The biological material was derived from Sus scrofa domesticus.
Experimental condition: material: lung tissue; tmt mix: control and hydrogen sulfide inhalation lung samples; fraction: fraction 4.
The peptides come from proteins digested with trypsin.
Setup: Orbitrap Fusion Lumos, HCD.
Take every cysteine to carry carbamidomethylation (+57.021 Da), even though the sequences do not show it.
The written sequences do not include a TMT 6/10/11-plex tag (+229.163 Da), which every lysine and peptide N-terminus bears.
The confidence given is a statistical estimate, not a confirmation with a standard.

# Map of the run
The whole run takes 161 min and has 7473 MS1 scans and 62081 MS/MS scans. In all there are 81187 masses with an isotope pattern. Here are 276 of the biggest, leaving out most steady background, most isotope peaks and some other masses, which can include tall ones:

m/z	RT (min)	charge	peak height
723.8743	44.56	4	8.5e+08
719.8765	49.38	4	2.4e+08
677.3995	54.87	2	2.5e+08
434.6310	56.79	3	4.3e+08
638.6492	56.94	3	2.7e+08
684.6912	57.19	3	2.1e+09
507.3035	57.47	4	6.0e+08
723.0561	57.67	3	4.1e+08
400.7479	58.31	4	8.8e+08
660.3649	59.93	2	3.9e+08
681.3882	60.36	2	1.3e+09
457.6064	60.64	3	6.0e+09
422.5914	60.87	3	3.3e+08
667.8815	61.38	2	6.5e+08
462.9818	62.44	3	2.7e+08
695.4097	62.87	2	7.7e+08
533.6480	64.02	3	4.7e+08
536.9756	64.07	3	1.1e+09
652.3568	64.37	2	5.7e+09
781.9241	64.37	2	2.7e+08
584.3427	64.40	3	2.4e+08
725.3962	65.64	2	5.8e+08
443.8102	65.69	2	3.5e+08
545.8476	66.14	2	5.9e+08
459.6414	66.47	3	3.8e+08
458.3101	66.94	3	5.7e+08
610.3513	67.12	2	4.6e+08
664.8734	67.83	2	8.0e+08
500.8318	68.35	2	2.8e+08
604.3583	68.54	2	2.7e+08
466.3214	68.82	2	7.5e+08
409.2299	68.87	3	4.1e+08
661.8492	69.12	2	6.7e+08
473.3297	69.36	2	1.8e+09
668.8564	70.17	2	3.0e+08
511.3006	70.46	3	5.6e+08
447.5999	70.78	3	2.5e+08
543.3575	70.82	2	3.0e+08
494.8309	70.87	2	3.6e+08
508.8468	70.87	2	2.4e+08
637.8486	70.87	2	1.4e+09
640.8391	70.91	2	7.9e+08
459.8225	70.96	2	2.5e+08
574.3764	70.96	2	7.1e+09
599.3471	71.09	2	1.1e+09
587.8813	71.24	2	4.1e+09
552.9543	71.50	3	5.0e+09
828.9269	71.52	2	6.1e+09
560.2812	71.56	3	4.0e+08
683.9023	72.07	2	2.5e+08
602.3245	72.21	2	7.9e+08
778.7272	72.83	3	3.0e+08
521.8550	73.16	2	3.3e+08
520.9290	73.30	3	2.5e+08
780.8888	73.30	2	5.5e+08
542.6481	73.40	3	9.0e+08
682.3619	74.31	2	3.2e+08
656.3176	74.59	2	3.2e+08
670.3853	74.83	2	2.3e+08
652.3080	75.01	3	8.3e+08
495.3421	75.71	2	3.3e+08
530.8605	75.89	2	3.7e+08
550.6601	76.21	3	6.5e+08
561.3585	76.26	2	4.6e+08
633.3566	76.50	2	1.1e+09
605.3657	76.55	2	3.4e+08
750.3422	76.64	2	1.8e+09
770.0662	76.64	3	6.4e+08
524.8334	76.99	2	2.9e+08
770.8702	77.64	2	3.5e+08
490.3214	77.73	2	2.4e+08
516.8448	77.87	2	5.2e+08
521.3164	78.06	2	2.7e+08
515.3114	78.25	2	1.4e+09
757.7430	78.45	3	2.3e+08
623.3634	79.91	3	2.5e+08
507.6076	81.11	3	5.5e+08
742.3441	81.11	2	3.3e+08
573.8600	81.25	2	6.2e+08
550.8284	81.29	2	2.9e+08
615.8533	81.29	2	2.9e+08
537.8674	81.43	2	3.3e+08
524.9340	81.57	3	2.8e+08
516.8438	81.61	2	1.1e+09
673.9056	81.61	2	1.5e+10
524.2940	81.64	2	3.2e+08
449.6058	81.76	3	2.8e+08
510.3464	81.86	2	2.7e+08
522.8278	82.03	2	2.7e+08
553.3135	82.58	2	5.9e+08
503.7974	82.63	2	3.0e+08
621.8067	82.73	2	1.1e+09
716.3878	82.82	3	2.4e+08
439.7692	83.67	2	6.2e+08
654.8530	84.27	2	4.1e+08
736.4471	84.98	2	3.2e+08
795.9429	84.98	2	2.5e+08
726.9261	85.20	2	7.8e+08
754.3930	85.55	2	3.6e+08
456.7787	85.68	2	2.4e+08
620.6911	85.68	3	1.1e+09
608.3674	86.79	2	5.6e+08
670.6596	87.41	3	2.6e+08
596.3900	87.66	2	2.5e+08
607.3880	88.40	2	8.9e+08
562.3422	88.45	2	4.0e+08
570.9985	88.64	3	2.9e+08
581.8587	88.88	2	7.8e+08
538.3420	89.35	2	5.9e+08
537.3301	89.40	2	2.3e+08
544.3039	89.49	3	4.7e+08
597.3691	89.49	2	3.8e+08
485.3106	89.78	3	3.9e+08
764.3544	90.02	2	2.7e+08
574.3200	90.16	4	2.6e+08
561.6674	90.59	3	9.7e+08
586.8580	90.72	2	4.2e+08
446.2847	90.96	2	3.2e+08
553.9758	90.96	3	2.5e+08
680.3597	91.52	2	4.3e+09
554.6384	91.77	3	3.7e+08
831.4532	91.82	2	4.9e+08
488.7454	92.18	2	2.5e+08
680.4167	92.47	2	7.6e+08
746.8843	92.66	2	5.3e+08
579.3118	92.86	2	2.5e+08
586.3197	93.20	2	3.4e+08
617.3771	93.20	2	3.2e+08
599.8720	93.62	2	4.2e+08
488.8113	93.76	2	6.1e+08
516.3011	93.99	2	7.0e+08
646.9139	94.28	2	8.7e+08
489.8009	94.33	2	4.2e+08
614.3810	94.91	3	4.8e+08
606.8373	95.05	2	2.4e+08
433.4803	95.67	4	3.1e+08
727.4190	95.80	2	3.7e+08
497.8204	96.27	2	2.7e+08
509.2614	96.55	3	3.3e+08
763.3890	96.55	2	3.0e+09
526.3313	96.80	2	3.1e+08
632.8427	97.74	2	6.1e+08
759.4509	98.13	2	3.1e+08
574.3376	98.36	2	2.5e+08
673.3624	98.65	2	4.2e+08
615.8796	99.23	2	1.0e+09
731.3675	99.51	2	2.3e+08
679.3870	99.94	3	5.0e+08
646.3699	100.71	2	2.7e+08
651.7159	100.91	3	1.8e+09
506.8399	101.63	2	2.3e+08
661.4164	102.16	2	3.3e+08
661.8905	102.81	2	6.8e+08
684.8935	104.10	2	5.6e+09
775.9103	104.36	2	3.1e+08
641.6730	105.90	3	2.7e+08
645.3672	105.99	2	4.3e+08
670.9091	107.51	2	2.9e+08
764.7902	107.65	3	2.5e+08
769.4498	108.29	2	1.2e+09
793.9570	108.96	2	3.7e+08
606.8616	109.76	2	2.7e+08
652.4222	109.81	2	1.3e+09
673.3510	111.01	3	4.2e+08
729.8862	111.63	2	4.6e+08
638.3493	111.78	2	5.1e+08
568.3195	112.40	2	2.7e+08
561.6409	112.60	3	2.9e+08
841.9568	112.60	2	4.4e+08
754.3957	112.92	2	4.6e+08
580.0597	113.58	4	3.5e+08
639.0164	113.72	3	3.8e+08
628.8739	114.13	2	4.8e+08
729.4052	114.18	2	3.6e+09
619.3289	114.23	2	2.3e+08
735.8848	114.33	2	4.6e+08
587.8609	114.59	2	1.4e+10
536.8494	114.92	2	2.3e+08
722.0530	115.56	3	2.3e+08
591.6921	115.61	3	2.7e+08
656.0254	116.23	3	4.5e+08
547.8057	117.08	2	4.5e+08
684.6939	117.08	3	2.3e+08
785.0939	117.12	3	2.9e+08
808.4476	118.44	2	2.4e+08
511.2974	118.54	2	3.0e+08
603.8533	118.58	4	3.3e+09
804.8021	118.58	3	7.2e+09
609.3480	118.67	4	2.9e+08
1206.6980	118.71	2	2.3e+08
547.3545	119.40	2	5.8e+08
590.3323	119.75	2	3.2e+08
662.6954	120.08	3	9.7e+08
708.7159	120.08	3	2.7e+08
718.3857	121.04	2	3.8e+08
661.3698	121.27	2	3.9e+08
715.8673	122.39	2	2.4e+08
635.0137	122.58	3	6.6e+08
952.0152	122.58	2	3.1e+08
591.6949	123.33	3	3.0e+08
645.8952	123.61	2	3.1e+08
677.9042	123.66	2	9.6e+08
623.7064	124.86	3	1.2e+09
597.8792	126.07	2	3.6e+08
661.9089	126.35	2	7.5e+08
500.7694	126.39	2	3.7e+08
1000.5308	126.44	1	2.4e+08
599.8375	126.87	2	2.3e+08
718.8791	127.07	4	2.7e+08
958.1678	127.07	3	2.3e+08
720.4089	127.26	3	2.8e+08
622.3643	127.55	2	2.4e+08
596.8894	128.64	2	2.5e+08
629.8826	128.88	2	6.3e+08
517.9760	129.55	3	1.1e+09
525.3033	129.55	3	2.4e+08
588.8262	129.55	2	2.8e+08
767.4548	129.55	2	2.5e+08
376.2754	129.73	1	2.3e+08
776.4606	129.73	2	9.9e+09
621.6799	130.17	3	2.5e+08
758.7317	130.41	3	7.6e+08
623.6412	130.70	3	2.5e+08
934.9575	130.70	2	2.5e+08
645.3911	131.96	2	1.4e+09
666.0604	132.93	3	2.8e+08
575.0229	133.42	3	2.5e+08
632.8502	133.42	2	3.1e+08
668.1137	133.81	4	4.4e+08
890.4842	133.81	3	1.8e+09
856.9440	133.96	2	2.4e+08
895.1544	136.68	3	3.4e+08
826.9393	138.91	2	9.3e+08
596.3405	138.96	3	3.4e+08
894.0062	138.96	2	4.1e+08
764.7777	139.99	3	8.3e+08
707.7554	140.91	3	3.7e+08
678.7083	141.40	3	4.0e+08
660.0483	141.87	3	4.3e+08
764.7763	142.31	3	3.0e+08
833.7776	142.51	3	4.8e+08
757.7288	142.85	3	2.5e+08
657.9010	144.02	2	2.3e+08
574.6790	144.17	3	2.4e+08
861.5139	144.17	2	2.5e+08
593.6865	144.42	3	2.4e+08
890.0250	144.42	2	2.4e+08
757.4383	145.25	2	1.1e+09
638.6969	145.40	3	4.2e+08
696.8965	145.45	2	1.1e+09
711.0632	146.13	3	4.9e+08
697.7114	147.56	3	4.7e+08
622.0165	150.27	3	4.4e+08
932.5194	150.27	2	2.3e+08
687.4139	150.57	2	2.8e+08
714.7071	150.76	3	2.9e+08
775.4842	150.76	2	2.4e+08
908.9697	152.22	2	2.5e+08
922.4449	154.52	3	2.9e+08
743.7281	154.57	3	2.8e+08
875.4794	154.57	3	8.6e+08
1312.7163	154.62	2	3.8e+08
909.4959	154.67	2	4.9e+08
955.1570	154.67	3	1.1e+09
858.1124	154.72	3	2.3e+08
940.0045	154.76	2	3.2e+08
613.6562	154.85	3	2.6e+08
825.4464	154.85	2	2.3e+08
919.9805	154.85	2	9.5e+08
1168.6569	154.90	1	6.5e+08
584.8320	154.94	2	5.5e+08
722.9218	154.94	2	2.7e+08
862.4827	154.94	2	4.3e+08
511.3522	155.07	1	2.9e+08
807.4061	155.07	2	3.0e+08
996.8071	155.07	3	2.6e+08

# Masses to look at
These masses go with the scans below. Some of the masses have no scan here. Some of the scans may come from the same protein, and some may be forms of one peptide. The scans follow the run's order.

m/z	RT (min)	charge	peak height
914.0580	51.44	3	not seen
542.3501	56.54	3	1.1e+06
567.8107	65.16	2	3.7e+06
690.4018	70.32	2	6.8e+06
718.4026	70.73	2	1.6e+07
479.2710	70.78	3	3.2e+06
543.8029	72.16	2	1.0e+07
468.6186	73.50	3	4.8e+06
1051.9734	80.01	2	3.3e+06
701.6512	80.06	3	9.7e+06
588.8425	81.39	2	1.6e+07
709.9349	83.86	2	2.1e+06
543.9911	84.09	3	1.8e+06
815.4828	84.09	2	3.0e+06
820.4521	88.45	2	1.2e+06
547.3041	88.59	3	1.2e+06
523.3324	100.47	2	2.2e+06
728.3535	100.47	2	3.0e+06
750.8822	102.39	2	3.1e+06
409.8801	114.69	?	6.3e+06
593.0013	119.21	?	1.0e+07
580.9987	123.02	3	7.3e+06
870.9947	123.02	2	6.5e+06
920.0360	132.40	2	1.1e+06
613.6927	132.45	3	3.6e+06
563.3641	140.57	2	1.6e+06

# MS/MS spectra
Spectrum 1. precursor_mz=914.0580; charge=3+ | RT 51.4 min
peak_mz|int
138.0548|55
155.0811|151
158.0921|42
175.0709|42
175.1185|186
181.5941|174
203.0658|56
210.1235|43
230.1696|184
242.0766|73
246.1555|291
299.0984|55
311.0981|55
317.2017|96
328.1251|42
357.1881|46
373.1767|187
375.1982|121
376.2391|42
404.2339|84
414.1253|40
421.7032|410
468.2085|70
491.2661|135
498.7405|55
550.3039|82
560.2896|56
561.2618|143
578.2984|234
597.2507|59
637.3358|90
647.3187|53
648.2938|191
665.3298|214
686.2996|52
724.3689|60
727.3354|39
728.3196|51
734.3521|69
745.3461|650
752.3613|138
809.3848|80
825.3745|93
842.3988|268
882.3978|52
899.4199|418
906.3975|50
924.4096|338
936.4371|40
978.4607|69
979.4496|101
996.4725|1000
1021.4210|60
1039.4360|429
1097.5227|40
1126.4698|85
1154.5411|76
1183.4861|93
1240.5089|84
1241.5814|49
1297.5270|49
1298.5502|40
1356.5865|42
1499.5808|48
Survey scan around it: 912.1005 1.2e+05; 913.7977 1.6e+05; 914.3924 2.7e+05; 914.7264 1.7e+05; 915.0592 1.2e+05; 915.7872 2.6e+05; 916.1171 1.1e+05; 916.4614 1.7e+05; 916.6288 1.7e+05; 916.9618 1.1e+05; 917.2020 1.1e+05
Rank 1: SSSSSSGDDSGGGSDSGTPGPPSGEEAR
Confidence: almost certain
Not ruled out: none close
Peak annotations:
155.0811 → int PG
158.0921 → y1-17
175.0709 → int SS
175.1185 → y1
203.0658 → int DS
230.1696 → intact tag
246.1555 → y2
317.2017 → b1
357.1881 → y3-18
373.1767 → y7^2
375.1982 → y3
376.2391 → a2
404.2339 → b2
421.7032 → y8^2
468.2085 → int PPSGE
491.2661 → b3
498.7405 → y10^2
550.3039 → a4
560.2896 → b4-18
561.2618 → y5
578.2984 → b4
597.2507 → int PPSGEE
637.3358 → a5
647.3187 → b5-18
648.2938 → y6
665.3298 → b5
724.3689 → a6
727.3354 → y7-18
728.3196 → y7-17
734.3521 → b6-18
745.3461 → y7
752.3613 → b6
809.3848 → b7
825.3745 → y8-17
842.3988 → y8
882.3978 → y9-17
899.4199 → y9
906.3975 → b8-18
924.4096 → b8
978.4607 → y10-18
979.4496 → y10-17
996.4725 → y10
1021.4210 → b9-18
1039.4360 → b9
1097.5227 → y11
1126.4698 → b10
1154.5411 → y12
1183.4861 → b11
1240.5089 → b12
1241.5814 → y13
1297.5270 → b13
1499.5808 → b15

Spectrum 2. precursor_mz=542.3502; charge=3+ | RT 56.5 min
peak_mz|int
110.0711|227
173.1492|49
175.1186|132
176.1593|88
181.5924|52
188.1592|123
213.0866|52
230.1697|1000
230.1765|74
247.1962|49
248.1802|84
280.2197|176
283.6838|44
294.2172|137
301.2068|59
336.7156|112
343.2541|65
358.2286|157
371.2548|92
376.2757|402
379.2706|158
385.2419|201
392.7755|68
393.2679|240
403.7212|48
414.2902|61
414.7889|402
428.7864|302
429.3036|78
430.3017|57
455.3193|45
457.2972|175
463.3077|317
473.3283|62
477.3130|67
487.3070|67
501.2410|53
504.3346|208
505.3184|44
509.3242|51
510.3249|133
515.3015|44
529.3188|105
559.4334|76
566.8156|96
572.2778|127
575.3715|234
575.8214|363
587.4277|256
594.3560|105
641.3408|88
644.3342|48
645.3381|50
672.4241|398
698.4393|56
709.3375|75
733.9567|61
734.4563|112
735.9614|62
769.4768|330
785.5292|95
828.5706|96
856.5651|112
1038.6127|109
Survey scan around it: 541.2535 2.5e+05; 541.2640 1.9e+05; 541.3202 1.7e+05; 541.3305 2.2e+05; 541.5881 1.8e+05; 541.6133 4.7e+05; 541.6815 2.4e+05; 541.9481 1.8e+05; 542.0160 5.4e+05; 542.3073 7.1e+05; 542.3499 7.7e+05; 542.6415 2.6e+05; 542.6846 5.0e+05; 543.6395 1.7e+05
Rank 1: KPTAPPAQK
Confidence: almost certain
Not ruled out: none close
Peak annotations:
230.1697 → intact tag
294.2172 → b1^2
336.7156 → y4^2
376.2757 → y1
385.2419 → y5^2
393.2679 → b3^2
428.7864 → b4^2
477.3130 → b5^2
487.3070 → y2-17
504.3346 → y2
559.4334 → a1
575.3715 → y3
587.4277 → b1
672.4241 → y4
769.4768 → y5
785.5292 → b3
828.5706 → a4
856.5651 → b4
1038.6127 → y8

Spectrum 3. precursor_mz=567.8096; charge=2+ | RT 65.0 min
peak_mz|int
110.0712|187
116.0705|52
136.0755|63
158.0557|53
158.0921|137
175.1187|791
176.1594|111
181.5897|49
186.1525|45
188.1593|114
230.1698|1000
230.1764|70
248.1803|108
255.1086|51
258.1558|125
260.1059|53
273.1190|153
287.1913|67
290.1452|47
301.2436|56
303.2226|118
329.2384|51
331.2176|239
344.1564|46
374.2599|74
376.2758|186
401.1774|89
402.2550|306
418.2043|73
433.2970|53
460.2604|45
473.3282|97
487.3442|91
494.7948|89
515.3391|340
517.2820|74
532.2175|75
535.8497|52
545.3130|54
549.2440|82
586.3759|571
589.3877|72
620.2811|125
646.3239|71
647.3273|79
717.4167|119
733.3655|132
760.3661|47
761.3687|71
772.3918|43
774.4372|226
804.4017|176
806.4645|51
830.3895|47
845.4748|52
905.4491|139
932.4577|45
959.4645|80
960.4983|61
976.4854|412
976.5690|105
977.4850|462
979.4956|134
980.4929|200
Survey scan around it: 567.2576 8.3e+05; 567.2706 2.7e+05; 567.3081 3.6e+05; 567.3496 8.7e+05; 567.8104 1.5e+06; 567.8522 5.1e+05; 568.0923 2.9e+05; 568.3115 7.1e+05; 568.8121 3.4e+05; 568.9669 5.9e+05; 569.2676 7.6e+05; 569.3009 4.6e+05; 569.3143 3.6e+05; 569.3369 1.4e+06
Rank 1: TALAMGADR
Confidence: almost certain
Not ruled out: none close
Peak annotations:
158.0921 → y1-17
175.1187 → y1
230.1698 → intact tag
260.1059 → int AMG
273.1190 → y2-17
290.1452 → y2
303.2226 → a1
331.2176 → b1
344.1564 → y3-17
374.2599 → a2
401.1774 → y4-17
402.2550 → b2
418.2043 → y4
487.3442 → a3
515.3391 → b3
532.2175 → y5-17
549.2440 → y5
586.3759 → b4
620.2811 → y6
717.4167 → b5
733.3655 → y7
774.4372 → b6
804.4017 → y8
845.4748 → b7
960.4983 → b8

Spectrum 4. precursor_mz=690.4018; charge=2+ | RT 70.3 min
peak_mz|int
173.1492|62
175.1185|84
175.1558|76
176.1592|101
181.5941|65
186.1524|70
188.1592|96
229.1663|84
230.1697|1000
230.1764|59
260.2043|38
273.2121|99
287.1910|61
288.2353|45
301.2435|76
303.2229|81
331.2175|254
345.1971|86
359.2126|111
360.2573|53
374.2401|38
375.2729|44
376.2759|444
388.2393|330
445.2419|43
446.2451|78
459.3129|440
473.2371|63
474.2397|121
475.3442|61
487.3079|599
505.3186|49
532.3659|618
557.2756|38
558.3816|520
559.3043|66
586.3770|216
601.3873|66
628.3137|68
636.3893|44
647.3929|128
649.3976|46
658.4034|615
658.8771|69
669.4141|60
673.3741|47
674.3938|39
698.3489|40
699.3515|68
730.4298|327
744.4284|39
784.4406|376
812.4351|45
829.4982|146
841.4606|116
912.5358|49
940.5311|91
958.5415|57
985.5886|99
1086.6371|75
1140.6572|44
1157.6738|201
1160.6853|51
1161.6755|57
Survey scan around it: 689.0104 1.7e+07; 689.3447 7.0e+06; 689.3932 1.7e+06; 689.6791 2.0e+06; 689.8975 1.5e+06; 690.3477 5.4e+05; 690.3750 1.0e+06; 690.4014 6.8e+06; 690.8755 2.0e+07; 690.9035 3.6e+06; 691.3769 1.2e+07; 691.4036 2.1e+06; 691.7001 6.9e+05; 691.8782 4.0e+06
Rank 1: TGVVM[Oxidation]DGVK
Confidence: almost certain
Not ruled out: none close
Peak annotations:
230.1697 → intact tag
303.2229 → a1
331.2175 → b1
376.2759 → y1
388.2393 → b2
459.3129 → a3
475.3442 → y2
487.3079 → b3
532.3659 → y3
558.3816 → a4
586.3770 → b4
647.3929 → y4
658.4034 → precursor-64^2
669.4141 → b5-64
730.4298 → y5-64
784.4406 → b6-64
829.4982 → y6-64
841.4606 → b7-64
940.5311 → b8-64
985.5886 → y8-64

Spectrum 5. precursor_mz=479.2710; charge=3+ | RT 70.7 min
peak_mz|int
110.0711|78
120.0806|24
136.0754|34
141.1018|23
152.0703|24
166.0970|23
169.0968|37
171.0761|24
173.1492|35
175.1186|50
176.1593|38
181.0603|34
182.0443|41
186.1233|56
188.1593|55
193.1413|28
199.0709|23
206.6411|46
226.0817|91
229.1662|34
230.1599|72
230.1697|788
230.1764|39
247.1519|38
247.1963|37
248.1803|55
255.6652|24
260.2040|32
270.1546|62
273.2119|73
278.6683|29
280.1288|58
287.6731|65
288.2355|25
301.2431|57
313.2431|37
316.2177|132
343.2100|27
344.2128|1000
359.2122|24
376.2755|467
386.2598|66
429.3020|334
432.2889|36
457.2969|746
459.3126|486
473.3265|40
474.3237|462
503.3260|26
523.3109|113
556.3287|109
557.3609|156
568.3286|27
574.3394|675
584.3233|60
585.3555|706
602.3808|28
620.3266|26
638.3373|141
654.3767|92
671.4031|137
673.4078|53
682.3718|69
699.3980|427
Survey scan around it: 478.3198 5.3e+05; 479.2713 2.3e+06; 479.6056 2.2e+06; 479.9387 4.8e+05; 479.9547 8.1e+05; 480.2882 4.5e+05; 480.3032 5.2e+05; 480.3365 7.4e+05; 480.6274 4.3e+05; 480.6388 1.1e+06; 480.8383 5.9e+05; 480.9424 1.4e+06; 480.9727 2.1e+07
Rank 1: NLQNVDM[Oxidation]K
Confidence: almost certain
Not ruled out: none close
Peak annotations:
230.1697 → intact tag
316.2177 → a1
344.2128 → b1
376.2755 → y1
429.3020 → a2
457.2969 → b2
459.3126 → y2-64
523.3109 → y2
557.3609 → a3
568.3286 → b3-17
574.3394 → y3-64
585.3555 → b3
620.3266 → y3-18
638.3373 → y3
671.4031 → a4
673.4078 → y4-64
682.3718 → b4-17
699.3980 → b4

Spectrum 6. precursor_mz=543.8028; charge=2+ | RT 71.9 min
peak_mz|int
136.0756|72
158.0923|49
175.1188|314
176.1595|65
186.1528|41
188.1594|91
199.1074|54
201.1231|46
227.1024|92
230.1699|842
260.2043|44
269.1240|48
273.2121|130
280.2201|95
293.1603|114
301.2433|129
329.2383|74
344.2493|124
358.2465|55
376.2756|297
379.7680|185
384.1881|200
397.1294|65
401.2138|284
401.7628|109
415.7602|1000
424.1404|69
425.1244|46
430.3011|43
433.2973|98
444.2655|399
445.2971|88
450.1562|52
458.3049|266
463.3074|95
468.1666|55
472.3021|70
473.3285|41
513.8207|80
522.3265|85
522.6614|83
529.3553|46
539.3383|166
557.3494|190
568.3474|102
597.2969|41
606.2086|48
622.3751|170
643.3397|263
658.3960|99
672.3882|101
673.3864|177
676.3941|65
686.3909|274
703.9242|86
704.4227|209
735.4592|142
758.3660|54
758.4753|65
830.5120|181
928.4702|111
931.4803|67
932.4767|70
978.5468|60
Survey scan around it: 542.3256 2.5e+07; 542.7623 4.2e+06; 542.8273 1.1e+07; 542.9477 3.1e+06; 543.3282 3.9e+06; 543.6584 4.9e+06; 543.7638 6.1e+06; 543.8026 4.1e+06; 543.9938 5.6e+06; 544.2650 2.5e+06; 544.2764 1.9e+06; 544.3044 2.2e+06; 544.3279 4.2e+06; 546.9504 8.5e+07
Rank 1: VDLEPER
Confidence: almost certain
Not ruled out: none close
Peak annotations:
158.0923 → y1-17
175.1188 → y1
230.1699 → intact tag
301.2433 → a1
329.2383 → b1
384.1881 → y3-17
401.2138 → y3
444.2655 → b2
529.3553 → a3
539.3383 → b3-18
557.3494 → b3
643.3397 → y5
658.3960 → a4
686.3909 → b4
758.3660 → y6

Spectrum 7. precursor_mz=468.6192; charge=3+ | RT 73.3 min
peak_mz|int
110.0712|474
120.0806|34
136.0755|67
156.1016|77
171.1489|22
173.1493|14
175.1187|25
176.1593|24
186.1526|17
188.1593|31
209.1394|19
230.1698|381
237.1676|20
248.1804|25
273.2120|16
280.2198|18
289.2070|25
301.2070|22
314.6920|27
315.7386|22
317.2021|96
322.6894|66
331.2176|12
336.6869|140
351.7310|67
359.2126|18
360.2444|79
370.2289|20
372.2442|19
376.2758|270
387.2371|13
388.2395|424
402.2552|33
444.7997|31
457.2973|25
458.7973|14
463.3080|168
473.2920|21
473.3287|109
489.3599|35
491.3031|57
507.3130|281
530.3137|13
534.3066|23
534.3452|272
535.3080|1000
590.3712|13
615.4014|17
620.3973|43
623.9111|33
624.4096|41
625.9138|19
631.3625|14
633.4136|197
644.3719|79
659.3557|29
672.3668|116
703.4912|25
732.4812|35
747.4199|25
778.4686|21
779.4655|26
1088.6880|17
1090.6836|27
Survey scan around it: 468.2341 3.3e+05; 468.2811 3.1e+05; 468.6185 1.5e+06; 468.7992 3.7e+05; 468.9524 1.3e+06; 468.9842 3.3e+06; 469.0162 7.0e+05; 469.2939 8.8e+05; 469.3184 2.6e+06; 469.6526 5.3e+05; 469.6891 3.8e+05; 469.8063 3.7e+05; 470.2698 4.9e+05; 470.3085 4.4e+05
Rank 1: SAFHVVASK
Confidence: almost certain
Not ruled out: none close
Peak annotations:
110.0712 → immonium H
120.0806 → immonium F
230.1698 → intact tag
289.2070 → a1
317.2021 → b1
336.6869 → b4^2
360.2444 → a2
370.2289 → b2-18
376.2758 → y1
388.2395 → b2
463.3080 → y2
507.3130 → a3
534.3452 → y3
535.3080 → b3
615.4014 → y4-18
633.4136 → y4
644.3719 → a4
672.3668 → b4
732.4812 → y5

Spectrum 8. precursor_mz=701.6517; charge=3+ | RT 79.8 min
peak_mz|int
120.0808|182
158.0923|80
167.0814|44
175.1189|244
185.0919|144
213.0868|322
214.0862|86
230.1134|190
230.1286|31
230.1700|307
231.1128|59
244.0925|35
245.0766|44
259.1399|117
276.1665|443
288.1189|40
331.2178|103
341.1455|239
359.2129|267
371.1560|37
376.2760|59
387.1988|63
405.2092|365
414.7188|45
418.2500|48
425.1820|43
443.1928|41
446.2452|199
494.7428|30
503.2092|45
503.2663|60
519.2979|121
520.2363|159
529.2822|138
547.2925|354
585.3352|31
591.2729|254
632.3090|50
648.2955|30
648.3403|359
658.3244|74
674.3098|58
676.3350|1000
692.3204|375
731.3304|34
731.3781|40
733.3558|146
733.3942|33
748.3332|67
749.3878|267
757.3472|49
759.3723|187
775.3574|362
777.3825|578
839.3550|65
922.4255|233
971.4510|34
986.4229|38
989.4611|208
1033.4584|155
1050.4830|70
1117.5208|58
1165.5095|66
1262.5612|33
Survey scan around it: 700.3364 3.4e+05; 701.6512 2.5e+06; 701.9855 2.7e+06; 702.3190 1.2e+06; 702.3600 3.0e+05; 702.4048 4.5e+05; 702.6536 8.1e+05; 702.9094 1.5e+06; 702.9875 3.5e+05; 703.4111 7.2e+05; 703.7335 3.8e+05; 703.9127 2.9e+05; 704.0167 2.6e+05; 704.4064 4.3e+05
Rank 1: ESTETPDQFM[Oxidation]TADETR
Confidence: almost certain
Not ruled out: none close
Peak annotations:
120.0808 → immonium F
158.0923 → y1-17
175.1189 → y1
185.0919 → int PD-28
213.0868 → int PD
230.1700 → intact tag
244.0925 → int DQ
245.0766 → int DE
259.1399 → y2-17
276.1665 → y2
288.1189 → int TAD
331.2178 → a1
341.1455 → int PDQ
359.2129 → b1
387.1988 → y3-18
405.2092 → y3
418.2500 → a2
446.2452 → b2
503.2092 → y4-17
519.2979 → a3
520.2363 → y4
529.2822 → b3-18
547.2925 → b3
591.2729 → y5
648.3403 → a4
658.3244 → b4-18
674.3098 → y6-18
676.3350 → b4
692.3204 → y6
749.3878 → a5
759.3723 → b5-18
775.3574 → y7-64
777.3825 → b5
839.3550 → y7
922.4255 → y8-64
971.4510 → b7-18
986.4229 → y8
989.4611 → b7
1050.4830 → y9-64
1117.5208 → b8
1165.5095 → y10-64
1262.5612 → y11-64

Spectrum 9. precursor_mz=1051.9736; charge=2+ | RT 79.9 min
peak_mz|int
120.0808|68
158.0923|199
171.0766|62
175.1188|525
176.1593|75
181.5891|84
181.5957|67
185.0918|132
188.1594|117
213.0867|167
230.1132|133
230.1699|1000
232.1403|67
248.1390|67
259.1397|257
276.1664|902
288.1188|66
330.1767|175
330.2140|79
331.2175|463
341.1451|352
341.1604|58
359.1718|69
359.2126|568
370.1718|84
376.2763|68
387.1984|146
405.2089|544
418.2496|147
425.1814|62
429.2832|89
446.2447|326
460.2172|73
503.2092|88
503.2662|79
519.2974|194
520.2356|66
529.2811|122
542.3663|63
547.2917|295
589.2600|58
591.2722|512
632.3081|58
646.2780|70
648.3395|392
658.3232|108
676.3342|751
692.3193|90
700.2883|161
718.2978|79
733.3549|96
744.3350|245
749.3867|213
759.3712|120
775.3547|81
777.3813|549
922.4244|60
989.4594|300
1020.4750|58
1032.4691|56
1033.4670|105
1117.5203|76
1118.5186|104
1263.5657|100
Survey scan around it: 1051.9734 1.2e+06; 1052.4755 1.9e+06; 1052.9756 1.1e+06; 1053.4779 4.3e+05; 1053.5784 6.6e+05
The same neutral mass as scan 8, at another charge and at about the same time. Recurring here: scan 8's b7, b8, y1, y2, y3, y4, y5 and y6.
Rank 1: ESTETPDQFM[Oxidation]TADETR
Confidence: almost certain
Not ruled out: none close
Peak annotations:
120.0808 → immonium F
158.0923 → y1-17
175.1188 → y1
185.0918 → int PD-28
213.0867 → int PD
230.1699 → intact tag
259.1397 → y2-17
276.1664 → y2
288.1188 → int TAD
331.2175 → a1
341.1451 → int PDQ
359.2126 → b1
387.1984 → y3-18
405.2089 → y3
418.2496 → a2
446.2447 → b2
503.2092 → y4-17
519.2974 → a3
520.2356 → y4
529.2811 → b3-18
547.2917 → b3
591.2722 → y5
648.3395 → a4
658.3232 → b4-18
676.3342 → b4
692.3193 → y6
749.3867 → a5
759.3712 → b5-18
775.3547 → y7-64
777.3813 → b5
922.4244 → y8-64
989.4594 → b7
1117.5203 → b8
1118.5186 → b8+i

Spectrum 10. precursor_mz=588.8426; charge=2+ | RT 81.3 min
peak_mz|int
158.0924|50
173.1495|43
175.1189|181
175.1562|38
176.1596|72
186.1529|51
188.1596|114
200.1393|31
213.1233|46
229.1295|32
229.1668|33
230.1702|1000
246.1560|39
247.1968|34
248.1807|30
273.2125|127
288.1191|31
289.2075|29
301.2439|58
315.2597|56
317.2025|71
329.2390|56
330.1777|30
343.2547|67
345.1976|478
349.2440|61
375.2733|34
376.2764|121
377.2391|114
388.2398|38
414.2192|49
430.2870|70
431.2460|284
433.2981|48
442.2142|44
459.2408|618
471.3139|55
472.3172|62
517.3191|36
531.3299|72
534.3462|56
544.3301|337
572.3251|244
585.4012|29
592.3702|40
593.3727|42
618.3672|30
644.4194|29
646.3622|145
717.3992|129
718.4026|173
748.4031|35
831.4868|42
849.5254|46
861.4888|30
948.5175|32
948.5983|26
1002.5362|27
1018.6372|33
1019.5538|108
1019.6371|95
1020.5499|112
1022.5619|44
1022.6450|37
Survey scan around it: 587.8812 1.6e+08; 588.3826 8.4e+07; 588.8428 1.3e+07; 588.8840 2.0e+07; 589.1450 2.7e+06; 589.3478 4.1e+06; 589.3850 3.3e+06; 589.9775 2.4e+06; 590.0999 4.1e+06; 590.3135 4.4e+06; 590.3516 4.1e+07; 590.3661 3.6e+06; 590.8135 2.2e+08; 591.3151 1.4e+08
Rank 1: SLSEAITAR
Confidence: highly likely
Not ruled out: none close
Peak annotations:
158.0924 → y1-17
175.1189 → y1
229.1295 → y2-17
230.1702 → intact tag
246.1560 → y2
289.2075 → a1
317.2025 → b1
330.1777 → y3-17
430.2870 → b2
517.3191 → b3
531.3299 → y5
618.3672 → a4
646.3622 → b4
717.3992 → b5

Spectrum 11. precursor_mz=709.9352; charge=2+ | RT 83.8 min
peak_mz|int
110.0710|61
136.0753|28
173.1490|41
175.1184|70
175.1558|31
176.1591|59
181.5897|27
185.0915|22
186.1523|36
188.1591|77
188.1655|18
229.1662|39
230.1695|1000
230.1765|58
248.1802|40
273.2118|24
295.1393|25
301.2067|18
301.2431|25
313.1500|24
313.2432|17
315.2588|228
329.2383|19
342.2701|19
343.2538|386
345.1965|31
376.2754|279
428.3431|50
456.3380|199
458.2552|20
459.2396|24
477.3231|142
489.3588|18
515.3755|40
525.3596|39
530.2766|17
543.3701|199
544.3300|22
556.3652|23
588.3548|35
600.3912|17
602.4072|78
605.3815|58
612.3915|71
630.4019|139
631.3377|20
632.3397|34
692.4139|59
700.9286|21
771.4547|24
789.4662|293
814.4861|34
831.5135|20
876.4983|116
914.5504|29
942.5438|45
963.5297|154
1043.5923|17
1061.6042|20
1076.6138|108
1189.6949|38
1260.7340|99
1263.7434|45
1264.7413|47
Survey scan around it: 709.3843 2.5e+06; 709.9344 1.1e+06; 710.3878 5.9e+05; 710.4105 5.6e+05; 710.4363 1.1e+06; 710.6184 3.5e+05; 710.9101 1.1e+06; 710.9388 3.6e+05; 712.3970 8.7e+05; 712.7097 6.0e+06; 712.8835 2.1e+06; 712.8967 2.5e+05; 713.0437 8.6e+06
Rank 1: LLSSPSQTK
Confidence: almost certain
Not ruled out: none close
Peak annotations:
185.0915 → int SP
230.1695 → intact tag
295.1393 → int PSQ-18
313.1500 → int PSQ
315.2588 → a1
343.2538 → b1
376.2754 → y1
428.3431 → a2
456.3380 → b2
477.3231 → y2
515.3755 → a3
525.3596 → b3-18
543.3701 → b3
588.3548 → y3-17
602.4072 → a4
605.3815 → y3
612.3915 → b4-18
630.4019 → b4
692.4139 → y4
700.9286 → precursor-18^2
771.4547 → y5-18
789.4662 → y5
814.4861 → b6
876.4983 → y6
914.5504 → a7
942.5438 → b7
963.5297 → y7
1043.5923 → b8
1076.6138 → y8

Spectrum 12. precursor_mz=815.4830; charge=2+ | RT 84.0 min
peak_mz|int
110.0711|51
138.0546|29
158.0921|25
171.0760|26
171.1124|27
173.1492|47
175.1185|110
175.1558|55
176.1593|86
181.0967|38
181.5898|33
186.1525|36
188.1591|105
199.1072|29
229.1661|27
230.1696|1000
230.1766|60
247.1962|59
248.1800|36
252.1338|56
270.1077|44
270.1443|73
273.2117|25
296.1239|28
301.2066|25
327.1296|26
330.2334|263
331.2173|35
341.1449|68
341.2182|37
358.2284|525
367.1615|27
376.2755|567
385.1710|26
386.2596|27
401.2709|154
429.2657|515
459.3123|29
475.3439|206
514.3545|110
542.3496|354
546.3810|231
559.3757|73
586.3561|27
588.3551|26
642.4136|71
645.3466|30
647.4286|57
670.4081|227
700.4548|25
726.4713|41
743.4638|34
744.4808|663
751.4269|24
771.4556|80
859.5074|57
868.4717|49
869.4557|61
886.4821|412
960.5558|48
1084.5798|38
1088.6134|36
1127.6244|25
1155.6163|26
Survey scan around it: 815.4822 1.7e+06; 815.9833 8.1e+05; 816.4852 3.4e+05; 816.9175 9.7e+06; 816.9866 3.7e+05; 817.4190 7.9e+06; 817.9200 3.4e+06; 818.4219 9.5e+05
Rank 1: QALQTDPTAVK
Confidence: almost certain
Not ruled out: none close
Peak annotations:
171.1124 → int AV
181.0967 → int PT-18
199.1072 → int PT
230.1696 → intact tag
252.1338 → int PTA-18
270.1443 → int PTA
330.2334 → a1
358.2284 → b1
376.2755 → y1
385.1710 → int DPTA
401.2709 → a2
429.2657 → b2
475.3439 → y2
514.3545 → a3
542.3496 → b3
546.3810 → y3
642.4136 → a4
647.4286 → y4
670.4081 → b4
726.4713 → y5-18
743.4638 → a5
744.4808 → y5
771.4556 → b5
859.5074 → y6
868.4717 → b6-18
869.4557 → b6-17
886.4821 → b6
960.5558 → y7
1084.5798 → b8
1088.6134 → y8
1127.6244 → a9
1155.6163 → b9

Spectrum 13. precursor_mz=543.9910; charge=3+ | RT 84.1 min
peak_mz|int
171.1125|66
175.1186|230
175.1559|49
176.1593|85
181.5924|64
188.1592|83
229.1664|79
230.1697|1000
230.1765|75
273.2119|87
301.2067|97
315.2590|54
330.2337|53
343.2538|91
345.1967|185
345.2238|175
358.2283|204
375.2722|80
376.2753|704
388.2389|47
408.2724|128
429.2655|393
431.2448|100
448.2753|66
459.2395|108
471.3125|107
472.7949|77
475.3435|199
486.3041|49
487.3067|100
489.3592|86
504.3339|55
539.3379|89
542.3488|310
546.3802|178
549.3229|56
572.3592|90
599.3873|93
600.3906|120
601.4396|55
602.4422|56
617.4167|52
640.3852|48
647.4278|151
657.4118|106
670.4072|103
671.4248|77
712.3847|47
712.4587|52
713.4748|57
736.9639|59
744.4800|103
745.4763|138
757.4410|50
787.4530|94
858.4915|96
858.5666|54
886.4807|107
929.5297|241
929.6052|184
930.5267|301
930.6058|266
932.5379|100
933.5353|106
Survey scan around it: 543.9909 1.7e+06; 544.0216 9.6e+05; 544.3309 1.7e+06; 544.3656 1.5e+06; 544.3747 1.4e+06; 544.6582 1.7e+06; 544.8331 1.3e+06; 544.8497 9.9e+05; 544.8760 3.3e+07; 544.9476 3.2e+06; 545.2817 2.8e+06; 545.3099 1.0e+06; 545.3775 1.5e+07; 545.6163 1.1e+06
Same neutral mass as scan 12, at another charge and at about the same time. The peaks in common include that scan's b3, b4, b6, y1, y2, y3, y4 and y5.
Rank 1: QALQTDPTAVK
Confidence: almost certain
Not ruled out: none close
Peak annotations:
230.1697 → intact tag
330.2337 → a1
358.2283 → b1
376.2753 → y1
429.2655 → b2
475.3435 → y2
542.3488 → b3
546.3802 → y3
647.4278 → y4
670.4072 → b4
744.4800 → y5
858.4915 → a6
886.4807 → b6

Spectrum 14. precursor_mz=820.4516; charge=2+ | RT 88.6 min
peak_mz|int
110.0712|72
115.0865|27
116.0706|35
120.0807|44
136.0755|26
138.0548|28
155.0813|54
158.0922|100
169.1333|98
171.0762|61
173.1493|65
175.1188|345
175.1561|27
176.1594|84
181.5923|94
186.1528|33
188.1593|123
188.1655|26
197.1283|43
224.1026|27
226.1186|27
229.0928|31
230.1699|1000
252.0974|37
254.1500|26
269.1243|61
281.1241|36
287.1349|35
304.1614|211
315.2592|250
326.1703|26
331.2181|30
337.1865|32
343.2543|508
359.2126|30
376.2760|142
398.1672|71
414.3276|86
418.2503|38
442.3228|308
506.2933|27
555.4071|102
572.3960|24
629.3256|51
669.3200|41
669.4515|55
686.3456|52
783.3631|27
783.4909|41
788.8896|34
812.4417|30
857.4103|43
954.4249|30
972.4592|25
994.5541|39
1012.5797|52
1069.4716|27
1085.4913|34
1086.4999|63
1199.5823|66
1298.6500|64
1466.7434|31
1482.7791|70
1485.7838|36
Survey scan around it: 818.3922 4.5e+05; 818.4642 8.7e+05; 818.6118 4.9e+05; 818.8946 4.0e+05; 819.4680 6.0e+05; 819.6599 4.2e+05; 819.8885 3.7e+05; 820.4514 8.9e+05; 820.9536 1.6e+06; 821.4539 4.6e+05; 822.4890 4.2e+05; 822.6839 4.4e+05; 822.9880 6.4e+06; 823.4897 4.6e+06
Rank 1: LVINNGNGPVEER
Confidence: almost certain
Not ruled out: none close
Peak annotations:
155.0813 → int GP
158.0922 → y1-17
169.1333 → int PV-28
175.1188 → y1
197.1283 → int PV
229.0928 → int NN
230.1699 → intact tag
254.1500 → int GPV
269.1243 → int NGP
287.1349 → y2-17
304.1614 → y2
315.2592 → a1
326.1703 → int PVE
343.2543 → b1
414.3276 → a2
442.3228 → b2
555.4071 → b3
629.3256 → y5
669.3200 → y6-17
669.4515 → b4
686.3456 → y6
783.3631 → y7-17
783.4909 → b5
857.4103 → y8
954.4249 → y9-17
994.5541 → b8-17
1085.4913 → y10

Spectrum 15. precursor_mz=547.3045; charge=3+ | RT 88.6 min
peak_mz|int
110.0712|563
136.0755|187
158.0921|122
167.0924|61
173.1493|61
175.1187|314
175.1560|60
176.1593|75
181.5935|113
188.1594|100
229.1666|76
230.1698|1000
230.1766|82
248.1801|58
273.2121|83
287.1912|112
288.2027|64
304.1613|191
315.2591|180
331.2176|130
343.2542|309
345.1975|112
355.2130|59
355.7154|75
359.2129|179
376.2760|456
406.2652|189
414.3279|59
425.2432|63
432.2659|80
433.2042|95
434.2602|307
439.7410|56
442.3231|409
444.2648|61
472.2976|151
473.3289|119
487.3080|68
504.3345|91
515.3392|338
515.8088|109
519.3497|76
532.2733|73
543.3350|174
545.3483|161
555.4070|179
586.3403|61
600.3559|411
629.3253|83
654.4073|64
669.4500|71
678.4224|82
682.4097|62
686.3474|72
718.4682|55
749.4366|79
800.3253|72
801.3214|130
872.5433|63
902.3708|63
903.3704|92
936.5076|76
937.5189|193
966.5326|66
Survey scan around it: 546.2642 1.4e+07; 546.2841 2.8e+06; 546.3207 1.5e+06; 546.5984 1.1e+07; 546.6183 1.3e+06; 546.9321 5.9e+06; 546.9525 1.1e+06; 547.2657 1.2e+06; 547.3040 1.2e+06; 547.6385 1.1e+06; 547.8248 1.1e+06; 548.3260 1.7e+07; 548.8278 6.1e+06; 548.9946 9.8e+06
The same neutral mass as scan 14, in a different charge state and at about the same time. Recurring here: that scan's b1, b2, b3, b4, y1, y2, y5 and y6.
Rank 1: LVINNGNGPVEER
Confidence: almost certain
Not ruled out: none close
Peak annotations:
158.0921 → y1-17
175.1187 → y1
230.1698 → intact tag
304.1613 → y2
315.2591 → a1
343.2542 → b1
414.3279 → a2
433.2042 → y3
442.3231 → b2
532.2733 → y4
555.4070 → b3
629.3253 → y5
669.4500 → b4
686.3474 → y6

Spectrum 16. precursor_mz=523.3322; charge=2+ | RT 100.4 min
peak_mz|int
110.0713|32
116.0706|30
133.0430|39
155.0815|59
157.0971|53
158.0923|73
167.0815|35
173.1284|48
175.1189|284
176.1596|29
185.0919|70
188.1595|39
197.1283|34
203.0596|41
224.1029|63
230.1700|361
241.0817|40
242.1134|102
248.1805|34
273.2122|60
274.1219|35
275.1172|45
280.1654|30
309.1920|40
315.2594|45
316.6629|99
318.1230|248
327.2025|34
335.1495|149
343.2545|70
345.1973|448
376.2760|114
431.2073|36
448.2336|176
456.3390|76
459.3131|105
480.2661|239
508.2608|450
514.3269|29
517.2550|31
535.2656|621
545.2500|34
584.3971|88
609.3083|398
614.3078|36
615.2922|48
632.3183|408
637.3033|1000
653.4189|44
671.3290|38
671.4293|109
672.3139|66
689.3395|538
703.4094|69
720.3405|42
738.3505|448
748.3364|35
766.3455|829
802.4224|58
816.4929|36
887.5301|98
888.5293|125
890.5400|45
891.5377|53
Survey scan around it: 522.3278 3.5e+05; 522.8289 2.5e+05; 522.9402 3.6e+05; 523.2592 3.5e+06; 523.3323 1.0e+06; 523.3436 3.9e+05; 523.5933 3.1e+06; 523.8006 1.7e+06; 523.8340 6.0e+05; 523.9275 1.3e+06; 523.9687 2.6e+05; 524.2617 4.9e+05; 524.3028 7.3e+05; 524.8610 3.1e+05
Rank 1: LLQSLSR
Confidence: highly likely
Not ruled out: none close
Peak annotations:
158.0923 → y1-17
175.1189 → y1
230.1700 → intact tag
315.2594 → a1
343.2545 → b1
456.3390 → b2
514.3269 → precursor-18^2
584.3971 → b3
653.4189 → b4-18
671.4293 → b4
703.4094 → y6
Probable co-eluting peptide: DYEEIGPSICR (3+, m/z 523.26): y2 335.1495, y3 448.2336, b2 508.2608, y4 535.2656, y5 632.3183, b3 637.3033, y6 689.3395, b4 766.3455, y7 802.4224

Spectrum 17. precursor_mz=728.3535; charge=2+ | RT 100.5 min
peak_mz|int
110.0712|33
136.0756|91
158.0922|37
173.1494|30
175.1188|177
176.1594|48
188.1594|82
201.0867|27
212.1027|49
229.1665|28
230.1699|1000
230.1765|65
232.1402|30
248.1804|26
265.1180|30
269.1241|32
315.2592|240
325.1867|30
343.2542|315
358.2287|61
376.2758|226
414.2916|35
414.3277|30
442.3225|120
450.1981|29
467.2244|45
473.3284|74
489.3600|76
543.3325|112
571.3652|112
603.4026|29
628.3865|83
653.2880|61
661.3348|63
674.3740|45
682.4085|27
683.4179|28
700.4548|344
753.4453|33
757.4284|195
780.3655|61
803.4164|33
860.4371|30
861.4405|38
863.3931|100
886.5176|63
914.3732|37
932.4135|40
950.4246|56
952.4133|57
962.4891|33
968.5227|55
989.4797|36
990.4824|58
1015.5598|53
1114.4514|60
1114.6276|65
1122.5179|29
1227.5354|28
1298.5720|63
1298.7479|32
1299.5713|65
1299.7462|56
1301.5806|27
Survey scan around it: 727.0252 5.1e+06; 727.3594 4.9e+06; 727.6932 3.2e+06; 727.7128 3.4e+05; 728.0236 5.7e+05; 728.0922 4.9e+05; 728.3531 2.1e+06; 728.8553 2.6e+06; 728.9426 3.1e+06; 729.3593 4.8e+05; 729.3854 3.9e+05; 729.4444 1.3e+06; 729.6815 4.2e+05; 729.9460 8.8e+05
Rank 1: LAEMEGEYER
Confidence: almost certain
Not ruled out: none close
Peak annotations:
136.0756 → immonium Y
158.0922 → y1-17
175.1188 → y1
230.1699 → intact tag
315.2592 → a1
343.2542 → b1
414.2916 → b2
450.1981 → y3-17
467.2244 → y3
543.3325 → b3
653.2880 → y5
674.3740 → b4
803.4164 → b5
860.4371 → b6
989.4797 → b7
Probable co-eluting peptide: IVEGEPNLK (2+, m/z 728.94): y1 376.2758, b2 442.3225, y2 489.3600, b3 571.3652, y3 603.4026, b4 628.3865, y4 700.4548, b5 757.4284, y6 886.5176, b7 968.5227, y7 1015.5598, y8 1114.6276

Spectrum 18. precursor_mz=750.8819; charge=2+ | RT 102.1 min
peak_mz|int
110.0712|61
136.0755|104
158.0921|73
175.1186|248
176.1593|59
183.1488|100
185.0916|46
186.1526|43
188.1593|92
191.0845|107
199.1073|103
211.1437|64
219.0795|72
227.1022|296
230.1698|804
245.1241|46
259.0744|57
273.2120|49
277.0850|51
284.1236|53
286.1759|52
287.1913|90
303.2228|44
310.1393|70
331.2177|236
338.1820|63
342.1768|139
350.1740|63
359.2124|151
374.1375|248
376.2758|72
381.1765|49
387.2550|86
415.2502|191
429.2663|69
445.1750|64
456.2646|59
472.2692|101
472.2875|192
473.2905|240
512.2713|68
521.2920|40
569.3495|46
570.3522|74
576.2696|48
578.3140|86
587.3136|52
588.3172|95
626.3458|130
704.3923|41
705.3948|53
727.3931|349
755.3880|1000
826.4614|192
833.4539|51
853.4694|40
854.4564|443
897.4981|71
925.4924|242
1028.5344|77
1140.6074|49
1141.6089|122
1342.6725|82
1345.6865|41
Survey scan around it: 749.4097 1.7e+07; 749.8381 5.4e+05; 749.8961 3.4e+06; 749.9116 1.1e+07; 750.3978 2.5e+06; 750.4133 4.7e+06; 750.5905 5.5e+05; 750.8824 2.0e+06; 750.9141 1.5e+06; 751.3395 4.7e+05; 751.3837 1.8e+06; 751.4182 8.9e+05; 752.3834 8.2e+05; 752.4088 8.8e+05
Rank 1: GQGPGEVAPEM[Oxidation]AL
Confidence: highly likely
Not ruled out: none close
Peak annotations:
230.1698 → intact tag
284.1236 → int PGE
286.1759 → y3-64
287.1913 → b1
350.1740 → y3
374.1375 → int PEM[Oxidation]
387.2550 → a2
415.2502 → b2
445.1750 → int APEM[Oxidation]
472.2692 → b3
512.2713 → y5-64
576.2696 → y5
626.3458 → b5
727.3931 → a6
755.3880 → b6
826.4614 → a7
854.4564 → b7
897.4981 → a8
925.4924 → b8

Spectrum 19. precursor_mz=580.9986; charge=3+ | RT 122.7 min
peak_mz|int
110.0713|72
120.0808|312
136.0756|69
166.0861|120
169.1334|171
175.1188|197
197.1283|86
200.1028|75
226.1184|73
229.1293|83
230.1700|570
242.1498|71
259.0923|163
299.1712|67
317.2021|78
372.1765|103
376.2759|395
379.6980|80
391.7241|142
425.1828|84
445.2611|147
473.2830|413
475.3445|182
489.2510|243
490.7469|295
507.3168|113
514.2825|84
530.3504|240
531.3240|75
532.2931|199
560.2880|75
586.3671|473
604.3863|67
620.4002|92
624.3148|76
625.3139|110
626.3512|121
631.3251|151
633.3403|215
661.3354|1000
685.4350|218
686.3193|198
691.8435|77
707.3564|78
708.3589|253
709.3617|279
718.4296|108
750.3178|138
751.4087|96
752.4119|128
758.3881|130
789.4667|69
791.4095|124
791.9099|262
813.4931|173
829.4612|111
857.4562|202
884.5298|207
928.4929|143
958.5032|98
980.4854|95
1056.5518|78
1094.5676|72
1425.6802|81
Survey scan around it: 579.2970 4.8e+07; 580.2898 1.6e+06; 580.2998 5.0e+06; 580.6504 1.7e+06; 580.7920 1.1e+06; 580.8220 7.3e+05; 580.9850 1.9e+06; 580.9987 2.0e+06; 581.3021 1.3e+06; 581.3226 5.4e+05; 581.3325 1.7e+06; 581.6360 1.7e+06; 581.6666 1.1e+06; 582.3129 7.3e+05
Rank 1: SQSEPVAQVLGAVAR
Confidence: almost certain
Not ruled out: none close
Peak annotations:
175.1188 → y1
229.1293 → y2-17
230.1700 → intact tag
242.1498 → int LGA
299.1712 → int VAQ
317.2021 → b1
445.2611 → b2
473.2830 → y5
514.2825 → b3-18
532.2931 → b3
586.3671 → y6
633.3403 → a4
661.3354 → b4
685.4350 → y7
758.3881 → b5
813.4931 → y8
829.4612 → a6
857.4562 → b6
884.5298 → y9
928.4929 → b7
1056.5518 → b8

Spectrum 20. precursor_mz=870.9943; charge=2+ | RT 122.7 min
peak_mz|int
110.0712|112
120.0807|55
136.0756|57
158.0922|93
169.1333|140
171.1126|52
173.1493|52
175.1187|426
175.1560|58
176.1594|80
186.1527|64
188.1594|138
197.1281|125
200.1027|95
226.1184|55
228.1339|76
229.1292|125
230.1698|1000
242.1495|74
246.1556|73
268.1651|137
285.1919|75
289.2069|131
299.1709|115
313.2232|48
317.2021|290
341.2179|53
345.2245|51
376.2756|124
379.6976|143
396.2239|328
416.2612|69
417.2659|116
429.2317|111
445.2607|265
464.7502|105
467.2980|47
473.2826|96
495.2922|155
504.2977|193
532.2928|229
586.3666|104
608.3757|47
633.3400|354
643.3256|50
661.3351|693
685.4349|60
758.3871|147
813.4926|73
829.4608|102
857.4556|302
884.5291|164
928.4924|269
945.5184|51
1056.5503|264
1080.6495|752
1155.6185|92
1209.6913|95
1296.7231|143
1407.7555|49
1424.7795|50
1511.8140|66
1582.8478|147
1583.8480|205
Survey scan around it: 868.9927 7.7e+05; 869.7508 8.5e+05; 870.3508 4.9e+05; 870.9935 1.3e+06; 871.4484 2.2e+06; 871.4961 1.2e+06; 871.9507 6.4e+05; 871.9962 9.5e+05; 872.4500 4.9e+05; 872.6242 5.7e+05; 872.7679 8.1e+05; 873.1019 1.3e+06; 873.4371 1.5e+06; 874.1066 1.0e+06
Same neutral mass as scan 19, at another charge and at about the same time. The peaks in common include that scan's b7, b8, y1, y5, y6, y7, y8 and y9.
Rank 1: SQSEPVAQVLGAVAR
Confidence: almost certain
Not ruled out: none close
Peak annotations:
158.0922 → y1-17
169.1333 → int PV-28
171.1126 → int VA
175.1187 → y1
197.1281 → int PV
200.1027 → int AQ
228.1339 → int QV
229.1292 → y2-17
230.1698 → intact tag
242.1495 → int LGA
246.1556 → y2
268.1651 → int PVA
289.2069 → a1
299.1709 → int VAQ
317.2021 → b1
341.2179 → int QVL
345.2245 → y3
396.2239 → int PVAQ
416.2612 → y4
417.2659 → a2
445.2607 → b2
473.2826 → y5
495.2922 → int PVAQV
504.2977 → a3
532.2928 → b3
586.3666 → y6
608.3757 → int PVAQVL
633.3400 → a4
643.3256 → b4-18
661.3351 → b4
685.4349 → y7
758.3871 → b5
813.4926 → y8
829.4608 → a6
857.4556 → b6
884.5291 → y9
928.4924 → b7
1056.5503 → b8
1080.6495 → y11
1155.6185 → b9
1209.6913 → y12
1296.7231 → y13
1407.7555 → y14-17
1424.7795 → y14

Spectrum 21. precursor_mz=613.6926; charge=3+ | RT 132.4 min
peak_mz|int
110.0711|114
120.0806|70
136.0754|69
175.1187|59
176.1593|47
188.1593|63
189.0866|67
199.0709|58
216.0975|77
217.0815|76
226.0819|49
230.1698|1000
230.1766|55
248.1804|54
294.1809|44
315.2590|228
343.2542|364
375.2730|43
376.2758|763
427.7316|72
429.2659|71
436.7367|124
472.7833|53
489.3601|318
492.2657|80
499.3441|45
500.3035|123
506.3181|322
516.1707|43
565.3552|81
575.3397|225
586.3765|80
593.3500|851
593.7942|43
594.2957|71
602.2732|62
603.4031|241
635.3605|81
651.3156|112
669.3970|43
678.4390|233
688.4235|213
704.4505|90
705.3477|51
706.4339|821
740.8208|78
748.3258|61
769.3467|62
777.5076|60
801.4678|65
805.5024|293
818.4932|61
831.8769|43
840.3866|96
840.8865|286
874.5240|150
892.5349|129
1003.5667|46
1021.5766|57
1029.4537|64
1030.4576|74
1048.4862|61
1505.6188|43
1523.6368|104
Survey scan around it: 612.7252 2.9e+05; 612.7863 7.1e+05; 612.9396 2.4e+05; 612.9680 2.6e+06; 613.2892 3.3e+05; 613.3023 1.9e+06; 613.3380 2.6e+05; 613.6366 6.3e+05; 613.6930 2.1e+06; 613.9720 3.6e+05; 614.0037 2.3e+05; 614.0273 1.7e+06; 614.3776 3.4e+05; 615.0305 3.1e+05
Rank 1: IYSLVSENTNLK
Confidence: almost certain
Not ruled out: none close
Peak annotations:
136.0754 → immonium Y
189.0866 → int SE-28
199.0709 → int SE-18
216.0975 → int NT
217.0815 → int SE
230.1698 → intact tag
315.2590 → a1
343.2542 → b1
376.2758 → y1
489.3601 → y2
506.3181 → b2
565.3552 → a3
575.3397 → b3-18
586.3765 → y3-17
593.3500 → b3
603.4031 → y3
678.4390 → a4
688.4235 → b4-18
704.4505 → y4
706.4339 → b4
777.5076 → a5
801.4678 → y5-17
805.5024 → b5
818.4932 → y5
874.5240 → b6-18
892.5349 → b6
1003.5667 → b7-18
1021.5766 → b7

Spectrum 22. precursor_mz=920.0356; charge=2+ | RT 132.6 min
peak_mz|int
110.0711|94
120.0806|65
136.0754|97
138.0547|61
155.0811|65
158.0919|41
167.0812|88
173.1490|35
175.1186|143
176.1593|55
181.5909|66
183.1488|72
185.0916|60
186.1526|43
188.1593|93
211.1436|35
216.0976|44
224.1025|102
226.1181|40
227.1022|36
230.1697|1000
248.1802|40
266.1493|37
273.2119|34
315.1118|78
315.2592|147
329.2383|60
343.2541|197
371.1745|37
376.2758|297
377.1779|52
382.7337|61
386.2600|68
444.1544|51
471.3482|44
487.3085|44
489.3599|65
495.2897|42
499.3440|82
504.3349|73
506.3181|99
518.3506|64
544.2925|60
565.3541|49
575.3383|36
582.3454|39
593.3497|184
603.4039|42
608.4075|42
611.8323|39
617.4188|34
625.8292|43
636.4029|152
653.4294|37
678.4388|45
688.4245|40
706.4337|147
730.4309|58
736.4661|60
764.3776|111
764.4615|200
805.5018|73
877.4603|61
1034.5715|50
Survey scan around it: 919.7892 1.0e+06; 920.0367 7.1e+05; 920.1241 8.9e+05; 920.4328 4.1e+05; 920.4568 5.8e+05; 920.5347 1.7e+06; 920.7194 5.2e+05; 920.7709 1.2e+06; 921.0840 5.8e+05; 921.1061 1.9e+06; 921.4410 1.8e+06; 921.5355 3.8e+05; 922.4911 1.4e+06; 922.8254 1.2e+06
The same neutral mass as scan 21, at another charge and at about the same time. The peaks in common include that scan's b1, b2, b3, b4, b5, y1, y2 and y3.
Rank 1: IYSLVSENTNLK
Confidence: almost certain
Not ruled out: none close
Peak annotations:
136.0754 → immonium Y
230.1697 → intact tag
315.2592 → a1
343.2541 → b1
376.2758 → y1
471.3482 → y2-18
489.3599 → y2
506.3181 → b2
565.3541 → a3
575.3383 → b3-18
593.3497 → b3
603.4039 → y3
678.4388 → a4
688.4245 → b4-18
706.4337 → b4
805.5018 → b5
1034.5715 → y7

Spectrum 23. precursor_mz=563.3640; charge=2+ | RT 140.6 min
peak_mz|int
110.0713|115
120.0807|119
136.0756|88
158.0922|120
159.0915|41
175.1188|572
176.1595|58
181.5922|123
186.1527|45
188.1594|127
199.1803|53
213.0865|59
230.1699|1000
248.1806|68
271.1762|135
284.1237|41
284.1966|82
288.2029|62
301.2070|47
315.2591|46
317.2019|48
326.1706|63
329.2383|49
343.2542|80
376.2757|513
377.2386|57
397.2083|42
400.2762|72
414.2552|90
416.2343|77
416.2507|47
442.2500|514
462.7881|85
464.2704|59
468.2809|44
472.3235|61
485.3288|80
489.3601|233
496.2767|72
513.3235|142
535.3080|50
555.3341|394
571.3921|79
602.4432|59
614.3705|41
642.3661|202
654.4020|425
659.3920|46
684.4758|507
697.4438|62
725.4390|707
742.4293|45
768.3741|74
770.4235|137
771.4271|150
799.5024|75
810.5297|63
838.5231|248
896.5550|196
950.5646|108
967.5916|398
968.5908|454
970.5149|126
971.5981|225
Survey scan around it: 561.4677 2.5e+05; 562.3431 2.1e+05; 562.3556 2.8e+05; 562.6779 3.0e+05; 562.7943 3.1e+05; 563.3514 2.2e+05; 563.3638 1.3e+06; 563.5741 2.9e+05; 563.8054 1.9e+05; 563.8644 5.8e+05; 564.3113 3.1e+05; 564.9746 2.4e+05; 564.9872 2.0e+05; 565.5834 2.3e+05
Rank 1: PDIVALLR
Confidence: almost certain
Not ruled out: none close
Peak annotations:
158.0922 → y1-17
175.1188 → y1
230.1699 → intact tag
271.1762 → y2-17
284.1966 → int IVA
288.2029 → y2
414.2552 → a2
442.2500 → b2
472.3235 → y4
555.3341 → b3
571.3921 → y5
654.4020 → b4
684.4758 → y6
697.4438 → a5
725.4390 → b5
799.5024 → y7
810.5297 → a6
838.5231 → b6

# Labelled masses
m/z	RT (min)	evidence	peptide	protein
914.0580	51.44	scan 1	SSSSSSGDDSGGGSDSGTPGPPSGEEAR	KANK3
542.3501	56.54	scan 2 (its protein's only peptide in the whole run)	KPTAPPAQK	ZFP64 (rests on one peptide)
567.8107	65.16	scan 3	TALAMGADR	ETFB
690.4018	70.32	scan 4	TGVVM[Oxidation]DGVK	ETFB
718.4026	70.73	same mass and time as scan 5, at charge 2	NLQNVDM[Oxidation]K	CD44 antigen (A0A8D1W5I2)
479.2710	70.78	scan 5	NLQNVDM[Oxidation]K	CD44 antigen (A0A8D1W5I2)
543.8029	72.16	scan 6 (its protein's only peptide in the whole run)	VDLEPER	RAP2C (rests on one peptide)
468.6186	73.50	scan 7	SAFHVVASK	UACA
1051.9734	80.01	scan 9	ESTETPDQFM[Oxidation]TADETR	CD44 antigen (A0A8D1W5I2)
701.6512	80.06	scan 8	ESTETPDQFM[Oxidation]TADETR	CD44 antigen (A0A8D1W5I2)
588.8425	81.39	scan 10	SLSEAITAR	MYO9B
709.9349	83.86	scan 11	LLSSPSQTK	MYO9B
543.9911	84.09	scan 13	QALQTDPTAVK	MYO9B
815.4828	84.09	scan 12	QALQTDPTAVK	MYO9B
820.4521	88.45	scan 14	LVINNGNGPVEER	CD44 antigen (A0A8D1W5I2)
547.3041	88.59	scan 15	LVINNGNGPVEER	CD44 antigen (A0A8D1W5I2)
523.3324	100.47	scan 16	LLQSLSR	MYO9B
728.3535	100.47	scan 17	LAEMEGEYER	UACA
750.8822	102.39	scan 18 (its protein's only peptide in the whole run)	GQGPGEVAPEM[Oxidation]AL	NDUFB7 (rests on one peptide)
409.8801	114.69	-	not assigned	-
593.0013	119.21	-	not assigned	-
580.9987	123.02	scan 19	SQSEPVAQVLGAVAR	KANK3
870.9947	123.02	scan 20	SQSEPVAQVLGAVAR	KANK3
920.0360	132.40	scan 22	IYSLVSENTNLK	UACA
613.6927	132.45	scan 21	IYSLVSENTNLK	UACA
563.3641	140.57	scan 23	PDIVALLR	MYO9B

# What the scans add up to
- Scans 1, 19 and 20: 2 peptides of KN motif and ankyrin repeat domains 3 (KANK3, A0A8D0UDB7). These scans cover residues 529-556 and 620-634 of its 843 residues.
- Scans 3 and 4: 2 peptides of Electron transfer flavoprotein subunit beta (ETFB, Q6UAQ8). These scans cover residues 27-35 and 77-85 of its 255 residues.
- Scans 5, 8, 9, 14 and 15: 3 peptides of CD44 antigen (A0A8D1W5I2). These scans cover residues 741-753 and 775-798 of its 801 residues.
- Scans 7, 17, 21 and 22: 3 peptides of Uveal autoantigen with coiled-coil domains and ankyrin repeats (UACA, A0A8D1C0P2). These scans cover residues 355-363, 935-944 and 1126-1137 of its 1679 residues.
- Scans 10, 11, 12, 13, 16 and 23: 5 peptides of Myosin IXB (MYO9B, A0A8D1EK30). These scans cover residues 474-482, 661-668, 767-773, 1357-1365 and 1743-1753 of its 2217 residues.